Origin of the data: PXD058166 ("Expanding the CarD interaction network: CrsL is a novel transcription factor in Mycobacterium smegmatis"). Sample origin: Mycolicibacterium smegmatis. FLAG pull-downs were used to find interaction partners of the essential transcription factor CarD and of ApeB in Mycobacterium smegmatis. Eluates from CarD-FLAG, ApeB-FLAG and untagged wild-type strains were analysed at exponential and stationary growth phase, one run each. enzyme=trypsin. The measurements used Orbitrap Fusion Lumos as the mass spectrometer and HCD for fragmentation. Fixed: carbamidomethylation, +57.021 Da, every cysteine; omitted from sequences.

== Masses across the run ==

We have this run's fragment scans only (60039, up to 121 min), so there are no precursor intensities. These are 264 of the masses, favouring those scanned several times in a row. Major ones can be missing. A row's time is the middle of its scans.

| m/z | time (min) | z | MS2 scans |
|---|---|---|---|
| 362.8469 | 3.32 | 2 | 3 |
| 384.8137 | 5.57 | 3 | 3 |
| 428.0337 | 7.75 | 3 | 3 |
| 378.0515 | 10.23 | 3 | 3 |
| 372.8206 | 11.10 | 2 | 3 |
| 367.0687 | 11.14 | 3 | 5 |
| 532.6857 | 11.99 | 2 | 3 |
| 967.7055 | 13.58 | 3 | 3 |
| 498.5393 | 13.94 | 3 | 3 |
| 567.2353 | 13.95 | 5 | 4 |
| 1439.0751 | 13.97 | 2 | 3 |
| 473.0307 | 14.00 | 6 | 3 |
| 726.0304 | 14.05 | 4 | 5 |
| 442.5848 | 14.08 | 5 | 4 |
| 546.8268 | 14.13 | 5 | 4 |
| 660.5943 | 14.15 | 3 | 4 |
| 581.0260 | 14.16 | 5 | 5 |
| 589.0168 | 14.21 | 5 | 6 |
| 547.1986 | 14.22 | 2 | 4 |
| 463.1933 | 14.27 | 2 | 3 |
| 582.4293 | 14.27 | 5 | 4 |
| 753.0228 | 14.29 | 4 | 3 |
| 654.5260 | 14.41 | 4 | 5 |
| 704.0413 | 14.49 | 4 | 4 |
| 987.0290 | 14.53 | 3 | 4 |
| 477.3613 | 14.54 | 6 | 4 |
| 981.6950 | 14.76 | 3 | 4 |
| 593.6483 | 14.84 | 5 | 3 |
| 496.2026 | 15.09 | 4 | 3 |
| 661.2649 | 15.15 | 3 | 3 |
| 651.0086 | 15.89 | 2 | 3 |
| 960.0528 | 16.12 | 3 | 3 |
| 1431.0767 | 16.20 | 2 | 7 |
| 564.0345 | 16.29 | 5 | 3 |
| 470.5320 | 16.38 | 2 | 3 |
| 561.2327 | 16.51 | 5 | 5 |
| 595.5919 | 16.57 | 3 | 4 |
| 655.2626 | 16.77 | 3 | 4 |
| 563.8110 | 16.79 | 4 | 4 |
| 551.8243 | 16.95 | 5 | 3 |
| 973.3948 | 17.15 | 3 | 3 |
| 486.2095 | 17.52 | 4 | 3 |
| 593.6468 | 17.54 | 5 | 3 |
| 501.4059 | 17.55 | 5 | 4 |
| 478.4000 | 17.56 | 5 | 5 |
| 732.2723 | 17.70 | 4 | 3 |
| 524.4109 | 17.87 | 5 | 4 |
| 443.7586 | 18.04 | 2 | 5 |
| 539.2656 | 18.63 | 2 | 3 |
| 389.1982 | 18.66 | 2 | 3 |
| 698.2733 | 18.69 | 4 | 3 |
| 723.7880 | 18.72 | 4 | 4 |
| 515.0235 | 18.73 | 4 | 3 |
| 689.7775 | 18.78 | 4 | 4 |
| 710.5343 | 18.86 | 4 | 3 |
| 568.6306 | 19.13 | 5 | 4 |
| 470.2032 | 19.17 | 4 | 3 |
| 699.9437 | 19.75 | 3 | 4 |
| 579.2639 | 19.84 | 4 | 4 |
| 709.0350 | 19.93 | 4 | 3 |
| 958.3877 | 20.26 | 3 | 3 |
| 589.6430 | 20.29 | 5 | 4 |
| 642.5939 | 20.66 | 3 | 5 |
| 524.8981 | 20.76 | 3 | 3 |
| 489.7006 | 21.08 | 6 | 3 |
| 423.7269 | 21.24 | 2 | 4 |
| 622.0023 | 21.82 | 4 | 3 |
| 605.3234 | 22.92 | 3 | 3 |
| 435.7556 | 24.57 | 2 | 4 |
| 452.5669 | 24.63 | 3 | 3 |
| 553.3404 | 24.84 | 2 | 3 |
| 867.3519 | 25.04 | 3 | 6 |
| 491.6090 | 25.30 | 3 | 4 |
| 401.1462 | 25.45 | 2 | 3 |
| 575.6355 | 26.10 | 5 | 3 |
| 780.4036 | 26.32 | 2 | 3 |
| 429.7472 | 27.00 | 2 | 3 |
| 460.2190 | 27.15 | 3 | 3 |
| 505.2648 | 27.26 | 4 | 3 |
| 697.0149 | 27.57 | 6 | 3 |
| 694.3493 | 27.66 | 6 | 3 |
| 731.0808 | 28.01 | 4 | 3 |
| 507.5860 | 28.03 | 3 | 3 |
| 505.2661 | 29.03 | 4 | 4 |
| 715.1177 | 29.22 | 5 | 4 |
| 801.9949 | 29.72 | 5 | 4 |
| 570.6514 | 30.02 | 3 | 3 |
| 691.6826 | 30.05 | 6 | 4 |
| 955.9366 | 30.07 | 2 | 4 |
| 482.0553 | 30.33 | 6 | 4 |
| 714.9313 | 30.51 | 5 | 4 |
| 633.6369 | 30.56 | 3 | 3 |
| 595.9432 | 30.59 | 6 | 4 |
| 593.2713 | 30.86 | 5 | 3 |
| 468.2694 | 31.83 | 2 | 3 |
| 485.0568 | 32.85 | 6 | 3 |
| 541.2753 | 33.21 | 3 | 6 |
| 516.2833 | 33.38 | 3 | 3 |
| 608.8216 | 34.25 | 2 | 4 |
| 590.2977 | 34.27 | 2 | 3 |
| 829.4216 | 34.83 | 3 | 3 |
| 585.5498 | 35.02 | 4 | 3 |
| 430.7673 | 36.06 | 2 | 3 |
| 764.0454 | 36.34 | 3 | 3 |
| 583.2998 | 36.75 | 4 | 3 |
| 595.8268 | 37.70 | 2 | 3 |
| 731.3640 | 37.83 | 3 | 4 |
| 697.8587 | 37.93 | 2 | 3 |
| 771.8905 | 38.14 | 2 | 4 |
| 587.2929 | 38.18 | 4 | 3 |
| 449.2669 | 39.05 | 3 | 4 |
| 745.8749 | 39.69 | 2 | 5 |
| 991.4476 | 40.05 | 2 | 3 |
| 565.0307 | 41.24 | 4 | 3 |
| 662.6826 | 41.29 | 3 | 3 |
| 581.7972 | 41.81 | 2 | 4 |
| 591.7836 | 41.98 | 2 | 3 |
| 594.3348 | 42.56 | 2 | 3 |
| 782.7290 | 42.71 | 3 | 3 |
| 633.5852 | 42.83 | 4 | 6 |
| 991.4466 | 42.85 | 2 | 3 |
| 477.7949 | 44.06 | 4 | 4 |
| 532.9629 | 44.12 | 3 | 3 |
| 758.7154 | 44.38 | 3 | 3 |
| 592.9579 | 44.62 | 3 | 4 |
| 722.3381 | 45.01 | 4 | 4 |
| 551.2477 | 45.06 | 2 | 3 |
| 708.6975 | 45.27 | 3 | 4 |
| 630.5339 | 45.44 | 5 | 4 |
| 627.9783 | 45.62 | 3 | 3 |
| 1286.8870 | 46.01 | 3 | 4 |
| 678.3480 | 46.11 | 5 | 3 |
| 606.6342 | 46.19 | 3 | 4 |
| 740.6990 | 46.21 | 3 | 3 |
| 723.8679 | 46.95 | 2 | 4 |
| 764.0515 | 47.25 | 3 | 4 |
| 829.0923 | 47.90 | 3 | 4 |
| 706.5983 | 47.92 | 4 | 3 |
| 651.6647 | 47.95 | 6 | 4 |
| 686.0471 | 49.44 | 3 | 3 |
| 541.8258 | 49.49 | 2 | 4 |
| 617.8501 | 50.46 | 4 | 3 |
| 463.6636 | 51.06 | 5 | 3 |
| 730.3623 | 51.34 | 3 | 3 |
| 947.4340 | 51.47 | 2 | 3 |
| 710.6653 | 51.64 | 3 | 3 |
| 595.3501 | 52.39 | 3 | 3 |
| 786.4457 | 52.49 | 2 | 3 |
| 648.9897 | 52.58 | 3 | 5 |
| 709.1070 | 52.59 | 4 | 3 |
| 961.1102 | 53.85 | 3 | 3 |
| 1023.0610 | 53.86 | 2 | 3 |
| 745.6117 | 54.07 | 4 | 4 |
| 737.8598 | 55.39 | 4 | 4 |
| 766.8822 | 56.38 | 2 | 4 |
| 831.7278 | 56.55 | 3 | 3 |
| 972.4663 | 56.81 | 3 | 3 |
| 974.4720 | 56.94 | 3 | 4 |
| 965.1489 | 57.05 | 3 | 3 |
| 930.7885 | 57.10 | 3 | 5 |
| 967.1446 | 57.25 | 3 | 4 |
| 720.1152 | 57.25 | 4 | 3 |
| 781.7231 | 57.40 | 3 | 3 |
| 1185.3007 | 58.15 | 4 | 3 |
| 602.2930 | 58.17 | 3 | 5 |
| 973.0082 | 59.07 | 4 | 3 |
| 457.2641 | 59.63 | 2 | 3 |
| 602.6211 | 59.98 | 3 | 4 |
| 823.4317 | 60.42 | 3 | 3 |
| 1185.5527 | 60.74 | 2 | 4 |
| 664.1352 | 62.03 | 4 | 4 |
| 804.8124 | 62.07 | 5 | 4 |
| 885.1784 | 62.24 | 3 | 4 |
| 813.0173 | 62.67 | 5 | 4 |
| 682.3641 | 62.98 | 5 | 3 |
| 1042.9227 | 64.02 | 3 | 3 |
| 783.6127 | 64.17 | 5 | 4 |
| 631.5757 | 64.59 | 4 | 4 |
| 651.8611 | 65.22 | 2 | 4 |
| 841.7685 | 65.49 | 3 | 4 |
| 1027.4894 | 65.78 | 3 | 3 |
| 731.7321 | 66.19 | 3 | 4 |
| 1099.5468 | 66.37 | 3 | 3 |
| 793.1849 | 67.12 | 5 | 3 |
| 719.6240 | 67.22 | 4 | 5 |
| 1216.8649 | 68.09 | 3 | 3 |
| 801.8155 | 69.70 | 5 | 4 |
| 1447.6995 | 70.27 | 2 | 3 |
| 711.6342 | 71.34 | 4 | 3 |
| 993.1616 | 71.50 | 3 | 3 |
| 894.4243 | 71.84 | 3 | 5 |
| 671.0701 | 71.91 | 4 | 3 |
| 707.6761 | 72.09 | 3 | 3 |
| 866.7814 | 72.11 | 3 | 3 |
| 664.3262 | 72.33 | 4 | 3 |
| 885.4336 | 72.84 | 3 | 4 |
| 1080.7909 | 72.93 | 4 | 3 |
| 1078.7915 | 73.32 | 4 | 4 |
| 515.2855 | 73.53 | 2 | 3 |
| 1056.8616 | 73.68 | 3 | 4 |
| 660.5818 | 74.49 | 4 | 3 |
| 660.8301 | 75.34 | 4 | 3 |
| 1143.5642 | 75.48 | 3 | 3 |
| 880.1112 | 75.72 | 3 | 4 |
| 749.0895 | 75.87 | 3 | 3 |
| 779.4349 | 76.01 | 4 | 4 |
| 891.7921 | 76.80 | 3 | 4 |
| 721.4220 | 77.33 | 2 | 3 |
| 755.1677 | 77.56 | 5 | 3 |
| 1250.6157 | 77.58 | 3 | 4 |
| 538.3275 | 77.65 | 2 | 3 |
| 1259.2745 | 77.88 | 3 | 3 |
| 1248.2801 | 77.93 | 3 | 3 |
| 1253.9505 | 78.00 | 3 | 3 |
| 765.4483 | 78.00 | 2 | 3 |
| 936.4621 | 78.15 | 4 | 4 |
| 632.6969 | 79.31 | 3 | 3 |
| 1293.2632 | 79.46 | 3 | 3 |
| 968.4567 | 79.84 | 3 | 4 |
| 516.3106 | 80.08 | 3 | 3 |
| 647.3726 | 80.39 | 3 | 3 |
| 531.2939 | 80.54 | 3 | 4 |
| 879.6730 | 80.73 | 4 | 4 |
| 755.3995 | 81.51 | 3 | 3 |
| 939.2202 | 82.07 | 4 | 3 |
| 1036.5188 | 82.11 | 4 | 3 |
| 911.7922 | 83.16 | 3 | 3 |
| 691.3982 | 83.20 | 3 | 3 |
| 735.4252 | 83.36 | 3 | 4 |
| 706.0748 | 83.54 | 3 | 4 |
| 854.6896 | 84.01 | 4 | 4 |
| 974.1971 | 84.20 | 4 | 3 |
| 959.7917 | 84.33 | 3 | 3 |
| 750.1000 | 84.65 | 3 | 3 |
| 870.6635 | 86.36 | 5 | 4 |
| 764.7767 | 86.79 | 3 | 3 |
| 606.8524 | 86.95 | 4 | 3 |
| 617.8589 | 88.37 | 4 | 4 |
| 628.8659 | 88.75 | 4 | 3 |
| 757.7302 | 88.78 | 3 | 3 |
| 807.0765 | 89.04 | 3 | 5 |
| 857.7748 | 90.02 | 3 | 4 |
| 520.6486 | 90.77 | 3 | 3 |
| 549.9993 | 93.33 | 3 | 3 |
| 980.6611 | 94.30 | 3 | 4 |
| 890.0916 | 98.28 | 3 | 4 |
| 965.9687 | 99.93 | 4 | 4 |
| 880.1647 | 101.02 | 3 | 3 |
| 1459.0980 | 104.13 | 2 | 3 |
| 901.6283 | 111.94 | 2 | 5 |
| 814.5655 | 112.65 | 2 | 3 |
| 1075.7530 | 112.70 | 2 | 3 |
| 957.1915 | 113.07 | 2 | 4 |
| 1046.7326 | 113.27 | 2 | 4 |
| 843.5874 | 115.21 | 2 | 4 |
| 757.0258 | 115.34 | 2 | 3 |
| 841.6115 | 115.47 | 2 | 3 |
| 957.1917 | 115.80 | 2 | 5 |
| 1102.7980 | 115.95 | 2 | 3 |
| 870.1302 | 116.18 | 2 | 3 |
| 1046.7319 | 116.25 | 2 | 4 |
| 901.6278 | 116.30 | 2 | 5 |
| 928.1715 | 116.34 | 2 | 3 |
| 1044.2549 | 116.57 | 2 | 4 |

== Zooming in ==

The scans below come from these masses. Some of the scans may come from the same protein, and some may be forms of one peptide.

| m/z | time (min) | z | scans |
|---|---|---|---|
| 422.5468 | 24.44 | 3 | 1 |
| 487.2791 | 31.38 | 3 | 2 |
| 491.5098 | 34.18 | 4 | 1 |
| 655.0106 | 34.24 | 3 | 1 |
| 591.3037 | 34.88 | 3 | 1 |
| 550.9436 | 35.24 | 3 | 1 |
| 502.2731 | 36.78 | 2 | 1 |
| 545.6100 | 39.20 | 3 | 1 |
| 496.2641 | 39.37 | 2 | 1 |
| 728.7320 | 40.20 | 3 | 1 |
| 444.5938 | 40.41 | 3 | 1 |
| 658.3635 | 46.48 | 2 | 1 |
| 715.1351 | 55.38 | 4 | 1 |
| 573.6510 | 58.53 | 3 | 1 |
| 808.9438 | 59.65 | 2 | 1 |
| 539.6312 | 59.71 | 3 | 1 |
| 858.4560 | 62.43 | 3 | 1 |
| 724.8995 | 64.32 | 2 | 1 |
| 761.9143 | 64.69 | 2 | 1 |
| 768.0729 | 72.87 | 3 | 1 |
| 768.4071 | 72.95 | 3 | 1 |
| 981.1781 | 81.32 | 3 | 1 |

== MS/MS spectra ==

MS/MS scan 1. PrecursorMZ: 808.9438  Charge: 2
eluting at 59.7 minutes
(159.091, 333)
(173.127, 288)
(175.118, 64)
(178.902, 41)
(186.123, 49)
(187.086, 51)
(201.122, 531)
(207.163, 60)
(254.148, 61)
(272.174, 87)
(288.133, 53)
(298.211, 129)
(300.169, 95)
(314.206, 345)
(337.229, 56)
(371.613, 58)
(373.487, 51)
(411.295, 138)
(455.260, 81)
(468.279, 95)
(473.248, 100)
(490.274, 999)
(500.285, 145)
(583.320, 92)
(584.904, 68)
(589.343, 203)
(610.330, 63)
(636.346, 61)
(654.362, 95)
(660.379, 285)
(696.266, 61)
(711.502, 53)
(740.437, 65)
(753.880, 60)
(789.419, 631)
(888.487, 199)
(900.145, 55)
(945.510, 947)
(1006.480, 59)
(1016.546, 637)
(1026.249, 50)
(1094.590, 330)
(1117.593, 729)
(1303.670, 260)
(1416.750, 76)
Candidate sequences:
* TVLWTAGVEAVPFAR 99%
Source protein: FAD-dependent pyridine nucleotide-disulfide oxidoreductase (MSMEI_3376, I7GBB6)
Fragment ions:
  490.274 y4
  945.510 y9
  1117.593 y11
  1016.546 y10
  789.419 y7
  201.122 b2
  314.206 b3
  159.091 imm(W)
  173.127 a2
  660.379 y6
  1303.670 y12
  589.343 y5
  888.487 y8
  500.285 b4
  473.248 y4-NH3
  300.169 int LW
  654.362 b6-H2O
  583.320 b5-H2O
  272.174 int LW-CO
  1416.750 y13
  175.118 y1
  288.133 int WT

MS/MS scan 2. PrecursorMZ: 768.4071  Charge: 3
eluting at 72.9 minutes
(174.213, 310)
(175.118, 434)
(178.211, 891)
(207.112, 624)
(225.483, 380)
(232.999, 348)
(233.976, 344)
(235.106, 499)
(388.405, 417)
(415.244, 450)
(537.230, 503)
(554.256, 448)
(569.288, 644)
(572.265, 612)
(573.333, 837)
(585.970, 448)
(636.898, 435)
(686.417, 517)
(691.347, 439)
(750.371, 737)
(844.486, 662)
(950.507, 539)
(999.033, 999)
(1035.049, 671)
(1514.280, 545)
Candidate sequences:
* SFAPDLAERAAESLSALGVELR via the M+1 peak 90%
Source protein: FAD-dependent pyridine nucleotide-disulfide oxidoreductase (MSMEI_3376, I7GBB6)
Fragment ions:
  999.033 y19 2+
  573.333 y5
  844.486 y8
  207.112 a2
  950.507 y18 2+
  686.417 y6
  235.106 b2
  175.118 y1

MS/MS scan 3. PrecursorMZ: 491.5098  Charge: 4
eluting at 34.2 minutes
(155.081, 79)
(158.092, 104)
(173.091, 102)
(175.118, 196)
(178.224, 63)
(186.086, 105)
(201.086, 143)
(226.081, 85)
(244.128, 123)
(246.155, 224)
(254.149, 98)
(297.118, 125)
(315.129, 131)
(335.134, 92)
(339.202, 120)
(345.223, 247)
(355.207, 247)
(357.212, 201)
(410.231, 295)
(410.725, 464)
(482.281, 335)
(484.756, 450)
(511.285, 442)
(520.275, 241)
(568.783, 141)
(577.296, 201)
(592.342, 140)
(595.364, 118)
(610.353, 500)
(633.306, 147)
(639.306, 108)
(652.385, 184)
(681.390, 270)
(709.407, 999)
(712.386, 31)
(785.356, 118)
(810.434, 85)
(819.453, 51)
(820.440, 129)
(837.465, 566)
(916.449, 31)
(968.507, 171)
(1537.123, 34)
Candidate sequences:
* DKLPGVAENAMQGGLHVAR 99%
Source protein: FAD-dependent pyridine nucleotide-disulfide oxidoreductase (MSMEI_3376, I7GBB6)
Fragment ions:
  709.407 y7
  837.465 y8
  610.353 b6
  410.725 y8-NH3 2+
  484.756 y9 2+
  511.285 b5
  482.281 y4
  681.390 b7
  355.207 y7 2+
  345.223 y3
  520.275 y10 2+
  246.155 y2
  577.296 y11 2+
  357.212 b3
  175.118 y1
  652.385 y6
  968.507 y9
  633.306 y12-NH3 2+
  201.086 int AE
  568.783 y11-NH3 2+
  592.342 b6-H2O
  315.129 int AEN
  820.440 y8-NH3
  297.118 int AEN-H2O
  244.128 b2
  339.202 b3-H2O
  595.364 y5
  186.086 int NA
  158.092 y1-NH3
  173.091 int AE-CO
  254.149 int PGV
  810.434 b8
  155.081 int PG

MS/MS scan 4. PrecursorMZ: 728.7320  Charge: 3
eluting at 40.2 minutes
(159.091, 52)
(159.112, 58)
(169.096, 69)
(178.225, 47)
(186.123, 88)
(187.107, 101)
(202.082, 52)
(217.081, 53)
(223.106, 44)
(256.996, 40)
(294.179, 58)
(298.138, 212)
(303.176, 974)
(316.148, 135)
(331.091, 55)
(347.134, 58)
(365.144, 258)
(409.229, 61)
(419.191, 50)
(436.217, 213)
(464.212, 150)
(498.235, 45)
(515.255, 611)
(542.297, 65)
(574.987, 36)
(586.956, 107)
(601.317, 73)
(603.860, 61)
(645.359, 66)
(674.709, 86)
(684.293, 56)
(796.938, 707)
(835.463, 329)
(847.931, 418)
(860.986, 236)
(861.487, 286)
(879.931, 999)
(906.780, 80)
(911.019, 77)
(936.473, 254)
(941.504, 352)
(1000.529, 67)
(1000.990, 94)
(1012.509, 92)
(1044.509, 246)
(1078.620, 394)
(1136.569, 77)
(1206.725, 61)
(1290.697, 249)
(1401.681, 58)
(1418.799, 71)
Candidate sequences:
* YSNVKPLLGEAIRLDPDQR 90%
Source protein: FAD-dependent pyridine nucleotide-disulfide oxidoreductase (MSMEI_3376, I7GBB6)
Fragment ions:
  303.176 y2
  796.938 y14 2+
  515.255 y4
  941.504 b17 2+
  835.463 b15 2+
  861.487 y15 2+ M+1
  365.144 b3
  860.986 y15 2+
  436.217 a4
  464.212 b4
  645.359 y17 3+
  542.297 y9 2+
  347.134 b3-H2O
  202.082 int SN
  223.106 a2

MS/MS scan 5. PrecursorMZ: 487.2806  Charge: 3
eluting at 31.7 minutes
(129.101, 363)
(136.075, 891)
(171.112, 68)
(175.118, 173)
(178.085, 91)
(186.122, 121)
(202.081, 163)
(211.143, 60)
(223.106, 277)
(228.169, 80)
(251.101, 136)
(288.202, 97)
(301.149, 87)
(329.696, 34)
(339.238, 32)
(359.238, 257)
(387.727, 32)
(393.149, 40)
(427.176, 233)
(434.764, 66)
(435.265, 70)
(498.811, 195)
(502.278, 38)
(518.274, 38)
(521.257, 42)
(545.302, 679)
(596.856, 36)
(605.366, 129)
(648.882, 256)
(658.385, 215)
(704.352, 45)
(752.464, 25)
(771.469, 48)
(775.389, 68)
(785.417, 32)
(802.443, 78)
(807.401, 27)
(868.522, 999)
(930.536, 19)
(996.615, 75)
Candidate sequences:
* YSNVKPLLGEAIR 99%
Source protein: FAD-dependent pyridine nucleotide-disulfide oxidoreductase (MSMEI_3376, I7GBB6)
Fragment ions:
  868.522 y8
  136.075 imm(Y)
  545.302 y5
  223.106 a2
  359.238 y3
  648.882 y12 2+
  658.385 y6
  498.811 y9 2+
  175.118 y1
  202.081 int SN
  251.101 b2
  605.366 y11 2+
  288.202 y2
  301.149 int SNV
  228.169 int VK
  802.443 b7
  996.615 y9
  435.265 y8 2+ M+1
  171.112 int LG
  434.764 y8 2+
  211.143 int PL
  771.469 y7
  596.856 y11-NH3 2+
  329.696 y6 2+
  339.238 int KPL
  785.417 b7-NH3

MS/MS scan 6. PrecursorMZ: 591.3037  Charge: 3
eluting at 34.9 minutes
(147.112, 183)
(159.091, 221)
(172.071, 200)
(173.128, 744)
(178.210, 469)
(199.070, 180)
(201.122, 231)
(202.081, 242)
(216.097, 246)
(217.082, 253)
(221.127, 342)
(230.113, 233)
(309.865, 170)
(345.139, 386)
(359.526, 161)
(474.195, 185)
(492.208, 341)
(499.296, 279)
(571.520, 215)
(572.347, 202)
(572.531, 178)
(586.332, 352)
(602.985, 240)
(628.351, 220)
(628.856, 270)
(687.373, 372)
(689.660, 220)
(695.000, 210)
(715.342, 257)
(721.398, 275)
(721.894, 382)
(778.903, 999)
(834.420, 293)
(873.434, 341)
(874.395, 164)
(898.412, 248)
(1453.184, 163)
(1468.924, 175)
Candidate sequences:
* SQDWVERPDGTQILK 90%
Source protein: DUF3109 family protein (MSMEG_0938, A0QR03)
Fragment ions:
  778.903 y13 2+
  834.420 y14-NH3 2+
  628.856 y11 2+ M+1
  216.097 b2
  159.091 imm(W)
  628.351 y11 2+
  147.112 y1
  199.070 b2-NH3

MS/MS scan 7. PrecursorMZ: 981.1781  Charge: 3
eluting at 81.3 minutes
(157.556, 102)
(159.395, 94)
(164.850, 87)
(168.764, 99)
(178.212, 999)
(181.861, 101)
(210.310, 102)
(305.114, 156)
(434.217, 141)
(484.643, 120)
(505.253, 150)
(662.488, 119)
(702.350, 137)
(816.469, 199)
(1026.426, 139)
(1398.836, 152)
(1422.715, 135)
Candidate sequences:
* QVTFLRPDETSFVLDYDVLVVAAGMR 60%
Source protein: FAD-dependent pyridine nucleotide-disulfide oxidoreductase (MSMEI_3376, I7GBB6), if the peptide is right
Fragment ions:
  816.469 y8
  505.253 y5
  434.217 y4
  702.350 b12-H2O 2+

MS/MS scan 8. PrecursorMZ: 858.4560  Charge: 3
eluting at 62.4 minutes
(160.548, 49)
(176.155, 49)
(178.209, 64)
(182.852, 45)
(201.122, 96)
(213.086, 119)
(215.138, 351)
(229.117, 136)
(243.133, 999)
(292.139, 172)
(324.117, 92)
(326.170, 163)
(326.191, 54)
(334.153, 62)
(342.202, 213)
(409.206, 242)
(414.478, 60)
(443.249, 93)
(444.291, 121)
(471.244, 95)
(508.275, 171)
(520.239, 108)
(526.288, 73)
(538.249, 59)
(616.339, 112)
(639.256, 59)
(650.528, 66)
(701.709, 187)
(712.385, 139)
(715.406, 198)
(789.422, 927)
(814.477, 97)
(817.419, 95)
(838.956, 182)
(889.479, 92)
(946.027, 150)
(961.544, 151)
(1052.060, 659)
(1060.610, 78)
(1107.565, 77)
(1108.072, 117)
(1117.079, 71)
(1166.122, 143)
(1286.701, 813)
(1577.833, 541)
Candidate sequences:
* IEVEPDLTVPGHPEVFVVGDLVGR 99%
Source protein: FAD-dependent pyridine nucleotide-disulfide oxidoreductase (MSMEI_3376, I7GBB6)
Fragment ions:
  243.133 b2
  789.422 y15 2+
  1286.701 y12
  1052.060 y20 2+
  1577.833 y15
  215.138 a2
  342.202 b3
  715.406 y7
  838.956 y16 2+
  292.139 int PGH
  326.170 int VEP
  961.544 y9
  946.027 y18 2+
  1166.122 y22 2+
  712.385 y13 2+
  229.117 int EV
  444.291 y4
  213.086 int PD
  1108.072 y21-NH3 2+
  616.339 y6
  814.477 y8
  201.122 int TV
  471.244 b4
  443.249 a4
  889.479 y17 2+
  1060.610 y10
  526.288 int PDLTV

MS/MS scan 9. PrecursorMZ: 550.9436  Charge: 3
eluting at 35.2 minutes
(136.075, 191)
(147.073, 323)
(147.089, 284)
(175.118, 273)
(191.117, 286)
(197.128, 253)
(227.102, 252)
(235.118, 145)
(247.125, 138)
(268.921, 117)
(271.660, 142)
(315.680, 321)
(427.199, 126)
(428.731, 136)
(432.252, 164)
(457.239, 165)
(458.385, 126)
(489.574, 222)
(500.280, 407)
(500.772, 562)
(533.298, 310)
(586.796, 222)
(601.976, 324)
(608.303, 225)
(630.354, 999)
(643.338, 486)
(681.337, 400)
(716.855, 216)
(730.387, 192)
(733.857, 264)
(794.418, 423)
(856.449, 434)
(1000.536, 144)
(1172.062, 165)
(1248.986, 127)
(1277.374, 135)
Candidate sequences:
* AFM(ox)LGDPTKIEQER 90%
Source protein: FAD-dependent pyridine nucleotide-disulfide oxidoreductase (MSMEI_3376, I7GBB6)
Fragment ions:
  500.772 y8 2+
  643.338 y11 2+
  191.117 a2
  175.118 y1
  586.796 y10 2+
  716.855 y12 2+
  1000.536 y8

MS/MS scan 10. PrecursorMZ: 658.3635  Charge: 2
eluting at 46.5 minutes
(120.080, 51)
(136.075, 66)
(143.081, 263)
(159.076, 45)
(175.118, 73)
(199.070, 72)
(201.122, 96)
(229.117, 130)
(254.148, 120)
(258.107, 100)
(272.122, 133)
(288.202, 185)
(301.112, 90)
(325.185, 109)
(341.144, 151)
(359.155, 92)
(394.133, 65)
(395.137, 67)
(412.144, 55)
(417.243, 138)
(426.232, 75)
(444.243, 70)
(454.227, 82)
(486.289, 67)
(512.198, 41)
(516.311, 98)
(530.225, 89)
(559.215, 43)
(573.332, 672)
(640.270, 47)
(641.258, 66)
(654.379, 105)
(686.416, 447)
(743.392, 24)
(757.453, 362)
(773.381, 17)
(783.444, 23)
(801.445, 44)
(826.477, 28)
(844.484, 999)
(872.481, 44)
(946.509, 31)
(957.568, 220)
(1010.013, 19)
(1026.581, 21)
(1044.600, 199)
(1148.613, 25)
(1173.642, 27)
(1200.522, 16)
Candidate sequences:
* AAESLSALGVELR 99%
Source protein: FAD-dependent pyridine nucleotide-disulfide oxidoreductase (MSMEI_3376, I7GBB6)
Fragment ions:
  844.484 y8
  573.332 y5
  686.416 y6
  757.453 y7
  143.081 b2
  957.568 y9
  1044.600 y10
  288.202 y2
  341.144 b4-H2O
  417.243 y3
  272.122 b3
  229.117 int VE
  516.311 y4
  201.122 int SL
  359.155 b4
  454.227 b5-H2O
  175.118 y1
  159.076 int SA
  826.477 y8-H2O
  1173.642 y11
  743.392 b8
  1026.581 y10-H2O

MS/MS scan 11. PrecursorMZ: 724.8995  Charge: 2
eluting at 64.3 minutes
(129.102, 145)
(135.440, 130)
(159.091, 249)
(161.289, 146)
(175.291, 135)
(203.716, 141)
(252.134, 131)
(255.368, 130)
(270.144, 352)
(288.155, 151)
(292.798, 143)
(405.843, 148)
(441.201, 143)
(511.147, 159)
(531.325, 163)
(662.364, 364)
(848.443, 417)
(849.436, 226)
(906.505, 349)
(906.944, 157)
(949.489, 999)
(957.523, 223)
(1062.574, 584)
Candidate sequences:
* VSTVITWMATIAR 99%
Source protein: FAD-dependent pyridine nucleotide-disulfide oxidoreductase (MSMEI_3376, I7GBB6)
Fragment ions:
  949.489 y8
  1062.574 y9
  848.443 y7
  662.364 y6
  270.144 b3-H2O
  159.091 imm(W)
  531.325 y5
  288.155 b3

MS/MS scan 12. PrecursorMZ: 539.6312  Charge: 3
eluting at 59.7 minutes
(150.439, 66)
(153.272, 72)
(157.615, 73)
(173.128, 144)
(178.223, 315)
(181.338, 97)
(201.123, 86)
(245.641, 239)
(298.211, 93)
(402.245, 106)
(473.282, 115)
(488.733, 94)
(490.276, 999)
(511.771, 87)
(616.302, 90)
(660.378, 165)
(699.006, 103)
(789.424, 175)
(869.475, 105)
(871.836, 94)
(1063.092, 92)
The same neutral mass as scan 1, in a different charge state and at about the same time. Shared peaks include scan 1's b2, y4, y6 and y7.
Candidate sequences:
* TVLWTAGVEAVPFAR 90%
Source protein: FAD-dependent pyridine nucleotide-disulfide oxidoreductase (MSMEI_3376, I7GBB6)
Fragment ions:
  490.276 y4
  245.641 y4 2+
  789.424 y7
  660.378 y6
  173.128 a2
  201.123 b2

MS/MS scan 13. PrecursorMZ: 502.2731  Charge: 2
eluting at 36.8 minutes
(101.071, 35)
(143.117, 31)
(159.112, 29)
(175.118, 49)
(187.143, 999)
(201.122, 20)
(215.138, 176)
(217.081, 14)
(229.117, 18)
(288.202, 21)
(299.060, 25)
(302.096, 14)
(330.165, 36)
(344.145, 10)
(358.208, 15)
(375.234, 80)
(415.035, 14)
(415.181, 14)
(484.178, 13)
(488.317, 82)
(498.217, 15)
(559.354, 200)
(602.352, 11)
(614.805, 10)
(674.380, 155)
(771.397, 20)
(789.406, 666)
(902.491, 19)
Candidate sequences:
* TLDDALSIR 99%
Source protein: FAD-dependent pyridine nucleotide-disulfide oxidoreductase (MSMEI_3376, I7GBB6)
Fragment ions:
  187.143 a2
  789.406 y7
  559.354 y5
  215.138 b2
  674.380 y6
  488.317 y4
  375.234 y3
  175.118 y1
  330.165 b3
  288.202 y2
  201.122 int LS
  771.397 y7-H2O
  902.491 y8
  229.117 int LD
  358.208 y3-NH3
  498.217 b5-H2O
  302.096 int DDA
  415.181 int LDDA
  344.145 int LDD

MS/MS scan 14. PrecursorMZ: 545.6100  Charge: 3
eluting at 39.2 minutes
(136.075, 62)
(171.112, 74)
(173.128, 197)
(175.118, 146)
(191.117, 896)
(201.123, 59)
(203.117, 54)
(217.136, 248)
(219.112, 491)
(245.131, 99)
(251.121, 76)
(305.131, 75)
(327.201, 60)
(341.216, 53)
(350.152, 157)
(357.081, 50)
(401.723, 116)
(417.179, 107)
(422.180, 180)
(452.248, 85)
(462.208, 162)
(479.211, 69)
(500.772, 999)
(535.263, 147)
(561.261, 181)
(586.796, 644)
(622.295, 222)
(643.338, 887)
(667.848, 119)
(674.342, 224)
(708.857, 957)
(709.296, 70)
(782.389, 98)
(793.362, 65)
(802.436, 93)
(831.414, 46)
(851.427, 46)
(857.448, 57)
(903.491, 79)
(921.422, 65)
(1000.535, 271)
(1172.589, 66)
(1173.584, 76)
Relative to scan 9, the neutral mass is about 16.00 Da lighter. Shared peaks include scan 9's y1, y8, y8 2+, y10 2+ and y11 2+. Shifted by that mass, divided by the ion's charge: scan 9's y12 2+ to 708.857.
Candidate sequences:
* AFMLGDPTKIEQER 99%
Source protein: FAD-dependent pyridine nucleotide-disulfide oxidoreductase (MSMEI_3376, I7GBB6)
Fragment ions:
  500.772 y8 2+
  708.857 y12 2+
  191.117 a2
  643.338 y11 2+
  586.796 y10 2+
  219.112 b2
  1000.535 y8
  217.136 int ML-CO
  674.342 y5
  561.261 y4
  350.152 b3
  175.118 y1
  401.723 y6 2+
  417.179 int MLGD
  245.131 int ML
  782.389 y13 2+
  802.436 y6
  452.248 y7 2+
  903.491 y7
  1173.584 y10 M+1
  171.112 int LG
  1172.589 y10
  327.201 int PTK

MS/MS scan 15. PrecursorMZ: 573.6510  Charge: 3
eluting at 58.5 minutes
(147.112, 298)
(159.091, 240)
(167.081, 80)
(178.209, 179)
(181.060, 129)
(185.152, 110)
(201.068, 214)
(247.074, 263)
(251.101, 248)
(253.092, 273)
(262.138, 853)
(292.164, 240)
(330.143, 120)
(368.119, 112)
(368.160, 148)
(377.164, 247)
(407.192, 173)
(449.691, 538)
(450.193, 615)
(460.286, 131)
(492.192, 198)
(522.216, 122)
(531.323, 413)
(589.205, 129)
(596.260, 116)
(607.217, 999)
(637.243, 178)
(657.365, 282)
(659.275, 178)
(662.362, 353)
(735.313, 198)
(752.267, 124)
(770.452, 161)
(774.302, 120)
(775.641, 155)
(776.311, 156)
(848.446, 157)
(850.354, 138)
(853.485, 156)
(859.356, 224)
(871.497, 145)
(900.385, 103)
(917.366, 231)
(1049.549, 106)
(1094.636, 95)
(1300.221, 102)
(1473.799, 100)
Compared with scan 11, the neutral mass is about 270.15 Da heavier. Shared peaks include that scan's y5, y6 and y7.
Candidate sequences:
* NRVSTVITWMATIAR 99%
Source protein: FAD-dependent pyridine nucleotide-disulfide oxidoreductase (MSMEI_3376, I7GBB6)
Fragment ions:
  531.323 y5
  662.362 y6
  657.365 b6
  159.091 imm(W)
  770.452 b7
  848.446 y7
  853.485 b8-H2O
  871.497 b8
  460.286 y4

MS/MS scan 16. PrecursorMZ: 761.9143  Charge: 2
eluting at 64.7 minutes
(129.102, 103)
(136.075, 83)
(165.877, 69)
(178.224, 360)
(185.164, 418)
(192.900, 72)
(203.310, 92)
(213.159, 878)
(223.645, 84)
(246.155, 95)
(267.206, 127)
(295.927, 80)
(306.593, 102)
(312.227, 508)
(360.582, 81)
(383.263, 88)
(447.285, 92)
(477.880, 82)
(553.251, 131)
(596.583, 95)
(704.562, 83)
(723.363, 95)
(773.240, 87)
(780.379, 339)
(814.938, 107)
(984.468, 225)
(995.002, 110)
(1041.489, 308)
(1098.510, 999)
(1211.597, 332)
Candidate sequences:
* VLVIGGGFGGLFCAR 99%
Source protein: FAD-dependent pyridine nucleotide-disulfide oxidoreductase (MSMEI_3376, I7GBB6)
Fragment ions:
  1098.510 y11
  213.159 b2
  312.227 b3
  185.164 a2
  780.379 y7
  1211.597 y12
  1041.489 y10
  984.468 y9
  553.251 y4
  246.155 y2
  723.363 y6
  383.263 int LVIG

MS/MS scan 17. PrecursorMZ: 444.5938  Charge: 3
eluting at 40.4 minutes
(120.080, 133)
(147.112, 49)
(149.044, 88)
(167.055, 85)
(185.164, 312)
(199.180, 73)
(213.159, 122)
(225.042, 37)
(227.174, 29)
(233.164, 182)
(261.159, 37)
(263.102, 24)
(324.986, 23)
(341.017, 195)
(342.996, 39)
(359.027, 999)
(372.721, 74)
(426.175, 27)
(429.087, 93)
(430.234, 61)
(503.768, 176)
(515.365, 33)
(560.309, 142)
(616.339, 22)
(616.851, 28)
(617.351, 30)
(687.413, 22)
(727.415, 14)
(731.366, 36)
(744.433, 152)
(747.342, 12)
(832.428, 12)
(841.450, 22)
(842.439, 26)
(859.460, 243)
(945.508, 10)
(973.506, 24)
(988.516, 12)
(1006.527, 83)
Candidate sequences:
* VLLFDGGDRVLK 99%
Source protein: FAD-dependent pyridine nucleotide-disulfide oxidoreductase (MSMEI_3376, I7GBB6)
Fragment ions:
  185.164 a2
  859.460 y8
  233.164 int LF-CO
  503.768 y9 2+
  744.433 y7
  560.309 y10 2+
  120.080 imm(F)
  213.159 b2
  1006.527 y9
  372.721 y7 2+
  199.180 int LL-CO
  430.234 y8 2+
  147.112 y1
  261.159 int LF
  515.365 y4
  617.351 y11 2+ M+1
  227.174 int LL
  616.851 y11 2+
  842.439 y8-NH3
  263.102 int FD
  973.506 b9
  841.450 y8-H2O
  687.413 y6
  988.516 y9-H2O
  945.508 a9

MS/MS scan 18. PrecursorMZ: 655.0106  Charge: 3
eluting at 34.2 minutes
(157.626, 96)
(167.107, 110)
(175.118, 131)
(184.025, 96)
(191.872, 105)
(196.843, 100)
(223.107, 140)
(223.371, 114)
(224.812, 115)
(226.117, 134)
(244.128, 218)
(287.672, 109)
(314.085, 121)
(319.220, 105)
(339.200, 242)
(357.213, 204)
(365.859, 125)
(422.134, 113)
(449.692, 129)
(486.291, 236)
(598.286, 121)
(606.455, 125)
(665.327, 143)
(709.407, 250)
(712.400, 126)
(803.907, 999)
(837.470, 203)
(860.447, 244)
The same neutral mass as scan 3, in a different charge state and at about the same time. Recurring here: that scan's b2, b3, y1, y7 and y8.
Candidate sequences:
* DKLPGVAENAMQGGLHVAR 90%
Source protein: FAD-dependent pyridine nucleotide-disulfide oxidoreductase (MSMEI_3376, I7GBB6)
Fragment ions:
  803.907 y16 2+
  709.407 y7
  860.447 y17 2+
  339.200 b3-H2O
  244.128 b2
  357.213 b3
  837.470 y8
  226.117 b2-H2O
  175.118 y1

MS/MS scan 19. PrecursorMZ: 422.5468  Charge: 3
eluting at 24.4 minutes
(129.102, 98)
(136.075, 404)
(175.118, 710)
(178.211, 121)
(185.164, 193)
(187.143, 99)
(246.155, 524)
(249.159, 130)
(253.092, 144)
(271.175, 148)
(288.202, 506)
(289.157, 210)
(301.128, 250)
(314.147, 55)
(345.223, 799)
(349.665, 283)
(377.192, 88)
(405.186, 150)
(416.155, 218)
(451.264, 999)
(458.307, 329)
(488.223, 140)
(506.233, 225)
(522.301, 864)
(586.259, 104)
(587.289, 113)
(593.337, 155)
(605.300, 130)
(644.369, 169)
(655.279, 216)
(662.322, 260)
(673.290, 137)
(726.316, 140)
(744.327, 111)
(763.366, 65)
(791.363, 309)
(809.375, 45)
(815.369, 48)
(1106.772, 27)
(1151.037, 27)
Candidate sequences:
* YHDLGSAAYIR 99%
Source protein: FAD-dependent pyridine nucleotide-disulfide oxidoreductase (MSMEI_3376, I7GBB6)
Fragment ions:
  451.264 y3
  522.301 y4
  175.118 y1
  288.202 y2
  136.075 imm(Y)
  301.128 b2
  416.155 b3
  655.279 b6-H2O
  593.337 y5
  271.175 y2-NH3
  253.092 int HD
  726.316 b7-H2O
  673.290 b6
  744.327 b7
  586.259 b5
  815.369 b8

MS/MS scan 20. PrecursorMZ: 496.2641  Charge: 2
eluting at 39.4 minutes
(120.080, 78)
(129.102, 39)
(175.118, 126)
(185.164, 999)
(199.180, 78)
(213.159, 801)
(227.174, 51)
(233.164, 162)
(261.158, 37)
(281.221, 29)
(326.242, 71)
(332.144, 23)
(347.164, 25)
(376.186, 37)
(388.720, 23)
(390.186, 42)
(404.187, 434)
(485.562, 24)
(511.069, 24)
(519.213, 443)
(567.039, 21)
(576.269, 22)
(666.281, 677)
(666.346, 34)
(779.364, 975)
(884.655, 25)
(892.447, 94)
Against scan 17, the neutral mass is about 340.25 Da lighter. Shared peaks include that scan's b2. Moved by the same mass: scan 17's y4 to 175.118 (y1 here), y6 to 347.164 (y3 here), y7 to 404.187 (y4 here), y8 to 519.213 (y5 here), y9 to 666.281 (y6 here).
Candidate sequences:
* VLLFDGGDR 99%
Source protein: FAD-dependent pyridine nucleotide-disulfide oxidoreductase (MSMEI_3376, I7GBB6)
Fragment ions:
  185.164 a2
  779.364 y7
  213.159 b2
  666.281 y6
  519.213 y5
  404.187 y4
  233.164 int LF-CO
  175.118 y1
  892.447 y8
  120.080 imm(F)
  199.180 int LL-CO
  326.242 b3
  227.174 int LL
  390.186 y7 2+
  376.186 int LFD
  261.158 int LF
  347.164 y3

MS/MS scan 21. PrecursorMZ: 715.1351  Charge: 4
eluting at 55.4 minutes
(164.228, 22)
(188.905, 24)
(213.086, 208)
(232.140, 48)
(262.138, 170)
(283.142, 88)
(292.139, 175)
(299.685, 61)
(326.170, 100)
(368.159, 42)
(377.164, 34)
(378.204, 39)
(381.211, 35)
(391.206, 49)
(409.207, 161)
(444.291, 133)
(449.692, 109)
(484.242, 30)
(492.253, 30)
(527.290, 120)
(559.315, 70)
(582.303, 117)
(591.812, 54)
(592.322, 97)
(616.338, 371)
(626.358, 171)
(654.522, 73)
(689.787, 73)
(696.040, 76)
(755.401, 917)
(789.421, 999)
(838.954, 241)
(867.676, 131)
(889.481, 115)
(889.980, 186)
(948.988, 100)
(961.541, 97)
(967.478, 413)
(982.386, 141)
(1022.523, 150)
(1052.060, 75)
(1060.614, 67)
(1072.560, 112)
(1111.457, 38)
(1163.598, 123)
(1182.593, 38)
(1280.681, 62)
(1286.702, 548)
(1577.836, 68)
Against scan 8, this peptide measures about 284.17 Da heavier. Recurring here: scan 8's y9, y10, y12, y15, y15 2+, y16 2+, y17 2+ and y20 2+. Shifted by that mass: scan 8's b2 to 527.290 (b5 here), b3 to 626.358 (b6 here), b4 to 755.401 (b7 here).
Candidate sequences:
* AGRIEVEPDLTVPGHPEVFVVGDLVGR 99%
Source protein: FAD-dependent pyridine nucleotide-disulfide oxidoreductase (MSMEI_3376, I7GBB6)
Fragment ions:
  789.421 y15 2+
  755.401 b7
  1286.702 y12
  967.478 b9
  616.338 y6
  838.954 y16 2+
  213.086 int PD
  889.980 y17 2+ M+1
  292.139 int PGH
  626.358 b6
  1022.523 b19 2+
  444.291 y4
  1163.598 b11-H2O
  527.290 b5
  582.303 b11-H2O 2+
  889.481 y17 2+
  326.170 int VEP
  948.988 b18 2+
  961.541 y9
  1052.060 y20 2+
  559.315 y5
  1577.836 y15
  1060.614 y10
  1280.681 b12
  391.206 int VPGH
  232.140 y2
  378.204 b7 2+
  484.242 b9 2+

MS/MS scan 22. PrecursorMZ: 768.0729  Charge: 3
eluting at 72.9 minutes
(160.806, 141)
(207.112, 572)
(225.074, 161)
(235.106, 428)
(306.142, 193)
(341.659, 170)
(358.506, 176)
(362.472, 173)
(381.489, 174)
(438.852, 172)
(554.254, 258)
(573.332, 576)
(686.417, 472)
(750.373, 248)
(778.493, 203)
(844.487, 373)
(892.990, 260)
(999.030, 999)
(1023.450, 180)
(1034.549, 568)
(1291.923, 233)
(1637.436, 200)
Compared with scan 10, this peptide measures about 986.48 Da heavier. Shared peaks include scan 10's y5, y6 and y8.
Candidate sequences:
* SFAPDLAERAAESLSALGVELR 90%
Source protein: FAD-dependent pyridine nucleotide-disulfide oxidoreductase (MSMEI_3376, I7GBB6)
Fragment ions:
  999.030 y19 2+
  573.332 y5
  207.112 a2
  1034.549 y20 2+
  686.417 y6
  235.106 b2
  844.487 y8
  892.990 y17 2+
  306.142 b3

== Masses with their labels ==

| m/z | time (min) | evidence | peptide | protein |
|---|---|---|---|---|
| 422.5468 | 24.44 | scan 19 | YHDLGSAAYIR | FAD-dependent pyridine nucleotide-disulfide oxidoreductase (I7GBB6) |
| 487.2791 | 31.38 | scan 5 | YSNVKPLLGEAIR | FAD-dependent pyridine nucleotide-disulfide oxidoreductase (I7GBB6) |
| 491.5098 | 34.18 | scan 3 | DKLPGVAENAMQGGLHVAR | FAD-dependent pyridine nucleotide-disulfide oxidoreductase (I7GBB6) |
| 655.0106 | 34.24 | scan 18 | DKLPGVAENAMQGGLHVAR | FAD-dependent pyridine nucleotide-disulfide oxidoreductase (I7GBB6) |
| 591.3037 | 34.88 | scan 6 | SQDWVERPDGTQILK | DUF3109 family protein (A0QR03) |
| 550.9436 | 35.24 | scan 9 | AFM(ox)LGDPTKIEQER | FAD-dependent pyridine nucleotide-disulfide oxidoreductase (I7GBB6) |
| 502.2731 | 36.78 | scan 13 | TLDDALSIR | FAD-dependent pyridine nucleotide-disulfide oxidoreductase (I7GBB6) |
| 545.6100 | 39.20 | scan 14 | AFMLGDPTKIEQER | FAD-dependent pyridine nucleotide-disulfide oxidoreductase (I7GBB6) |
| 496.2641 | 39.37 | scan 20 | VLLFDGGDR | FAD-dependent pyridine nucleotide-disulfide oxidoreductase (I7GBB6) |
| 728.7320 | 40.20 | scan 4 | YSNVKPLLGEAIRLDPDQR | FAD-dependent pyridine nucleotide-disulfide oxidoreductase (I7GBB6) |
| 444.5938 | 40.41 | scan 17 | VLLFDGGDRVLK | FAD-dependent pyridine nucleotide-disulfide oxidoreductase (I7GBB6) |
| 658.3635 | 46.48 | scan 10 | AAESLSALGVELR | FAD-dependent pyridine nucleotide-disulfide oxidoreductase (I7GBB6) |
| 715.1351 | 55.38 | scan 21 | AGRIEVEPDLTVPGHPEVFVVGDLVGR | FAD-dependent pyridine nucleotide-disulfide oxidoreductase (I7GBB6) |
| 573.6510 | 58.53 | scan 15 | NRVSTVITWMATIAR | FAD-dependent pyridine nucleotide-disulfide oxidoreductase (I7GBB6) |
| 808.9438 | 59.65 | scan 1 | TVLWTAGVEAVPFAR | FAD-dependent pyridine nucleotide-disulfide oxidoreductase (I7GBB6) |
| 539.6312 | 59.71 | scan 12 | TVLWTAGVEAVPFAR | FAD-dependent pyridine nucleotide-disulfide oxidoreductase (I7GBB6) |
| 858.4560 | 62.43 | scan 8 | IEVEPDLTVPGHPEVFVVGDLVGR | FAD-dependent pyridine nucleotide-disulfide oxidoreductase (I7GBB6) |
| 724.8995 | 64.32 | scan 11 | VSTVITWMATIAR | FAD-dependent pyridine nucleotide-disulfide oxidoreductase (I7GBB6) |
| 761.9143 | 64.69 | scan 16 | VLVIGGGFGGLFCAR | FAD-dependent pyridine nucleotide-disulfide oxidoreductase (I7GBB6) |
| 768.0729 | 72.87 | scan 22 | SFAPDLAERAAESLSALGVELR | FAD-dependent pyridine nucleotide-disulfide oxidoreductase (I7GBB6) |
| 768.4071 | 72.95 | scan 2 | SFAPDLAERAAESLSALGVELR via the M+1 peak | FAD-dependent pyridine nucleotide-disulfide oxidoreductase (I7GBB6) |
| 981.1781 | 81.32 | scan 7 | QVTFLRPDETSFVLDYDVLVVAAGMR (uncertain) | FAD-dependent pyridine nucleotide-disulfide oxidoreductase (I7GBB6), if the peptide is right |

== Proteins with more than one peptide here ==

- Scans 1, 2, 3, 4, 5, 8, 9, 10, 11, 12, 13, 14, 15, 16, 17, 18, 19, 20, 21 and 22: 16 peptides of FAD-dependent pyridine nucleotide-disulfide oxidoreductase (MSMEI_3376, I7GBB6). These scans cover residues 9-23, 71-89, 133-141, 204-237, 267-281, 294-339, 355-365, 400-414 and 421-434 of its 459 residues. Scan 7 may belong here too.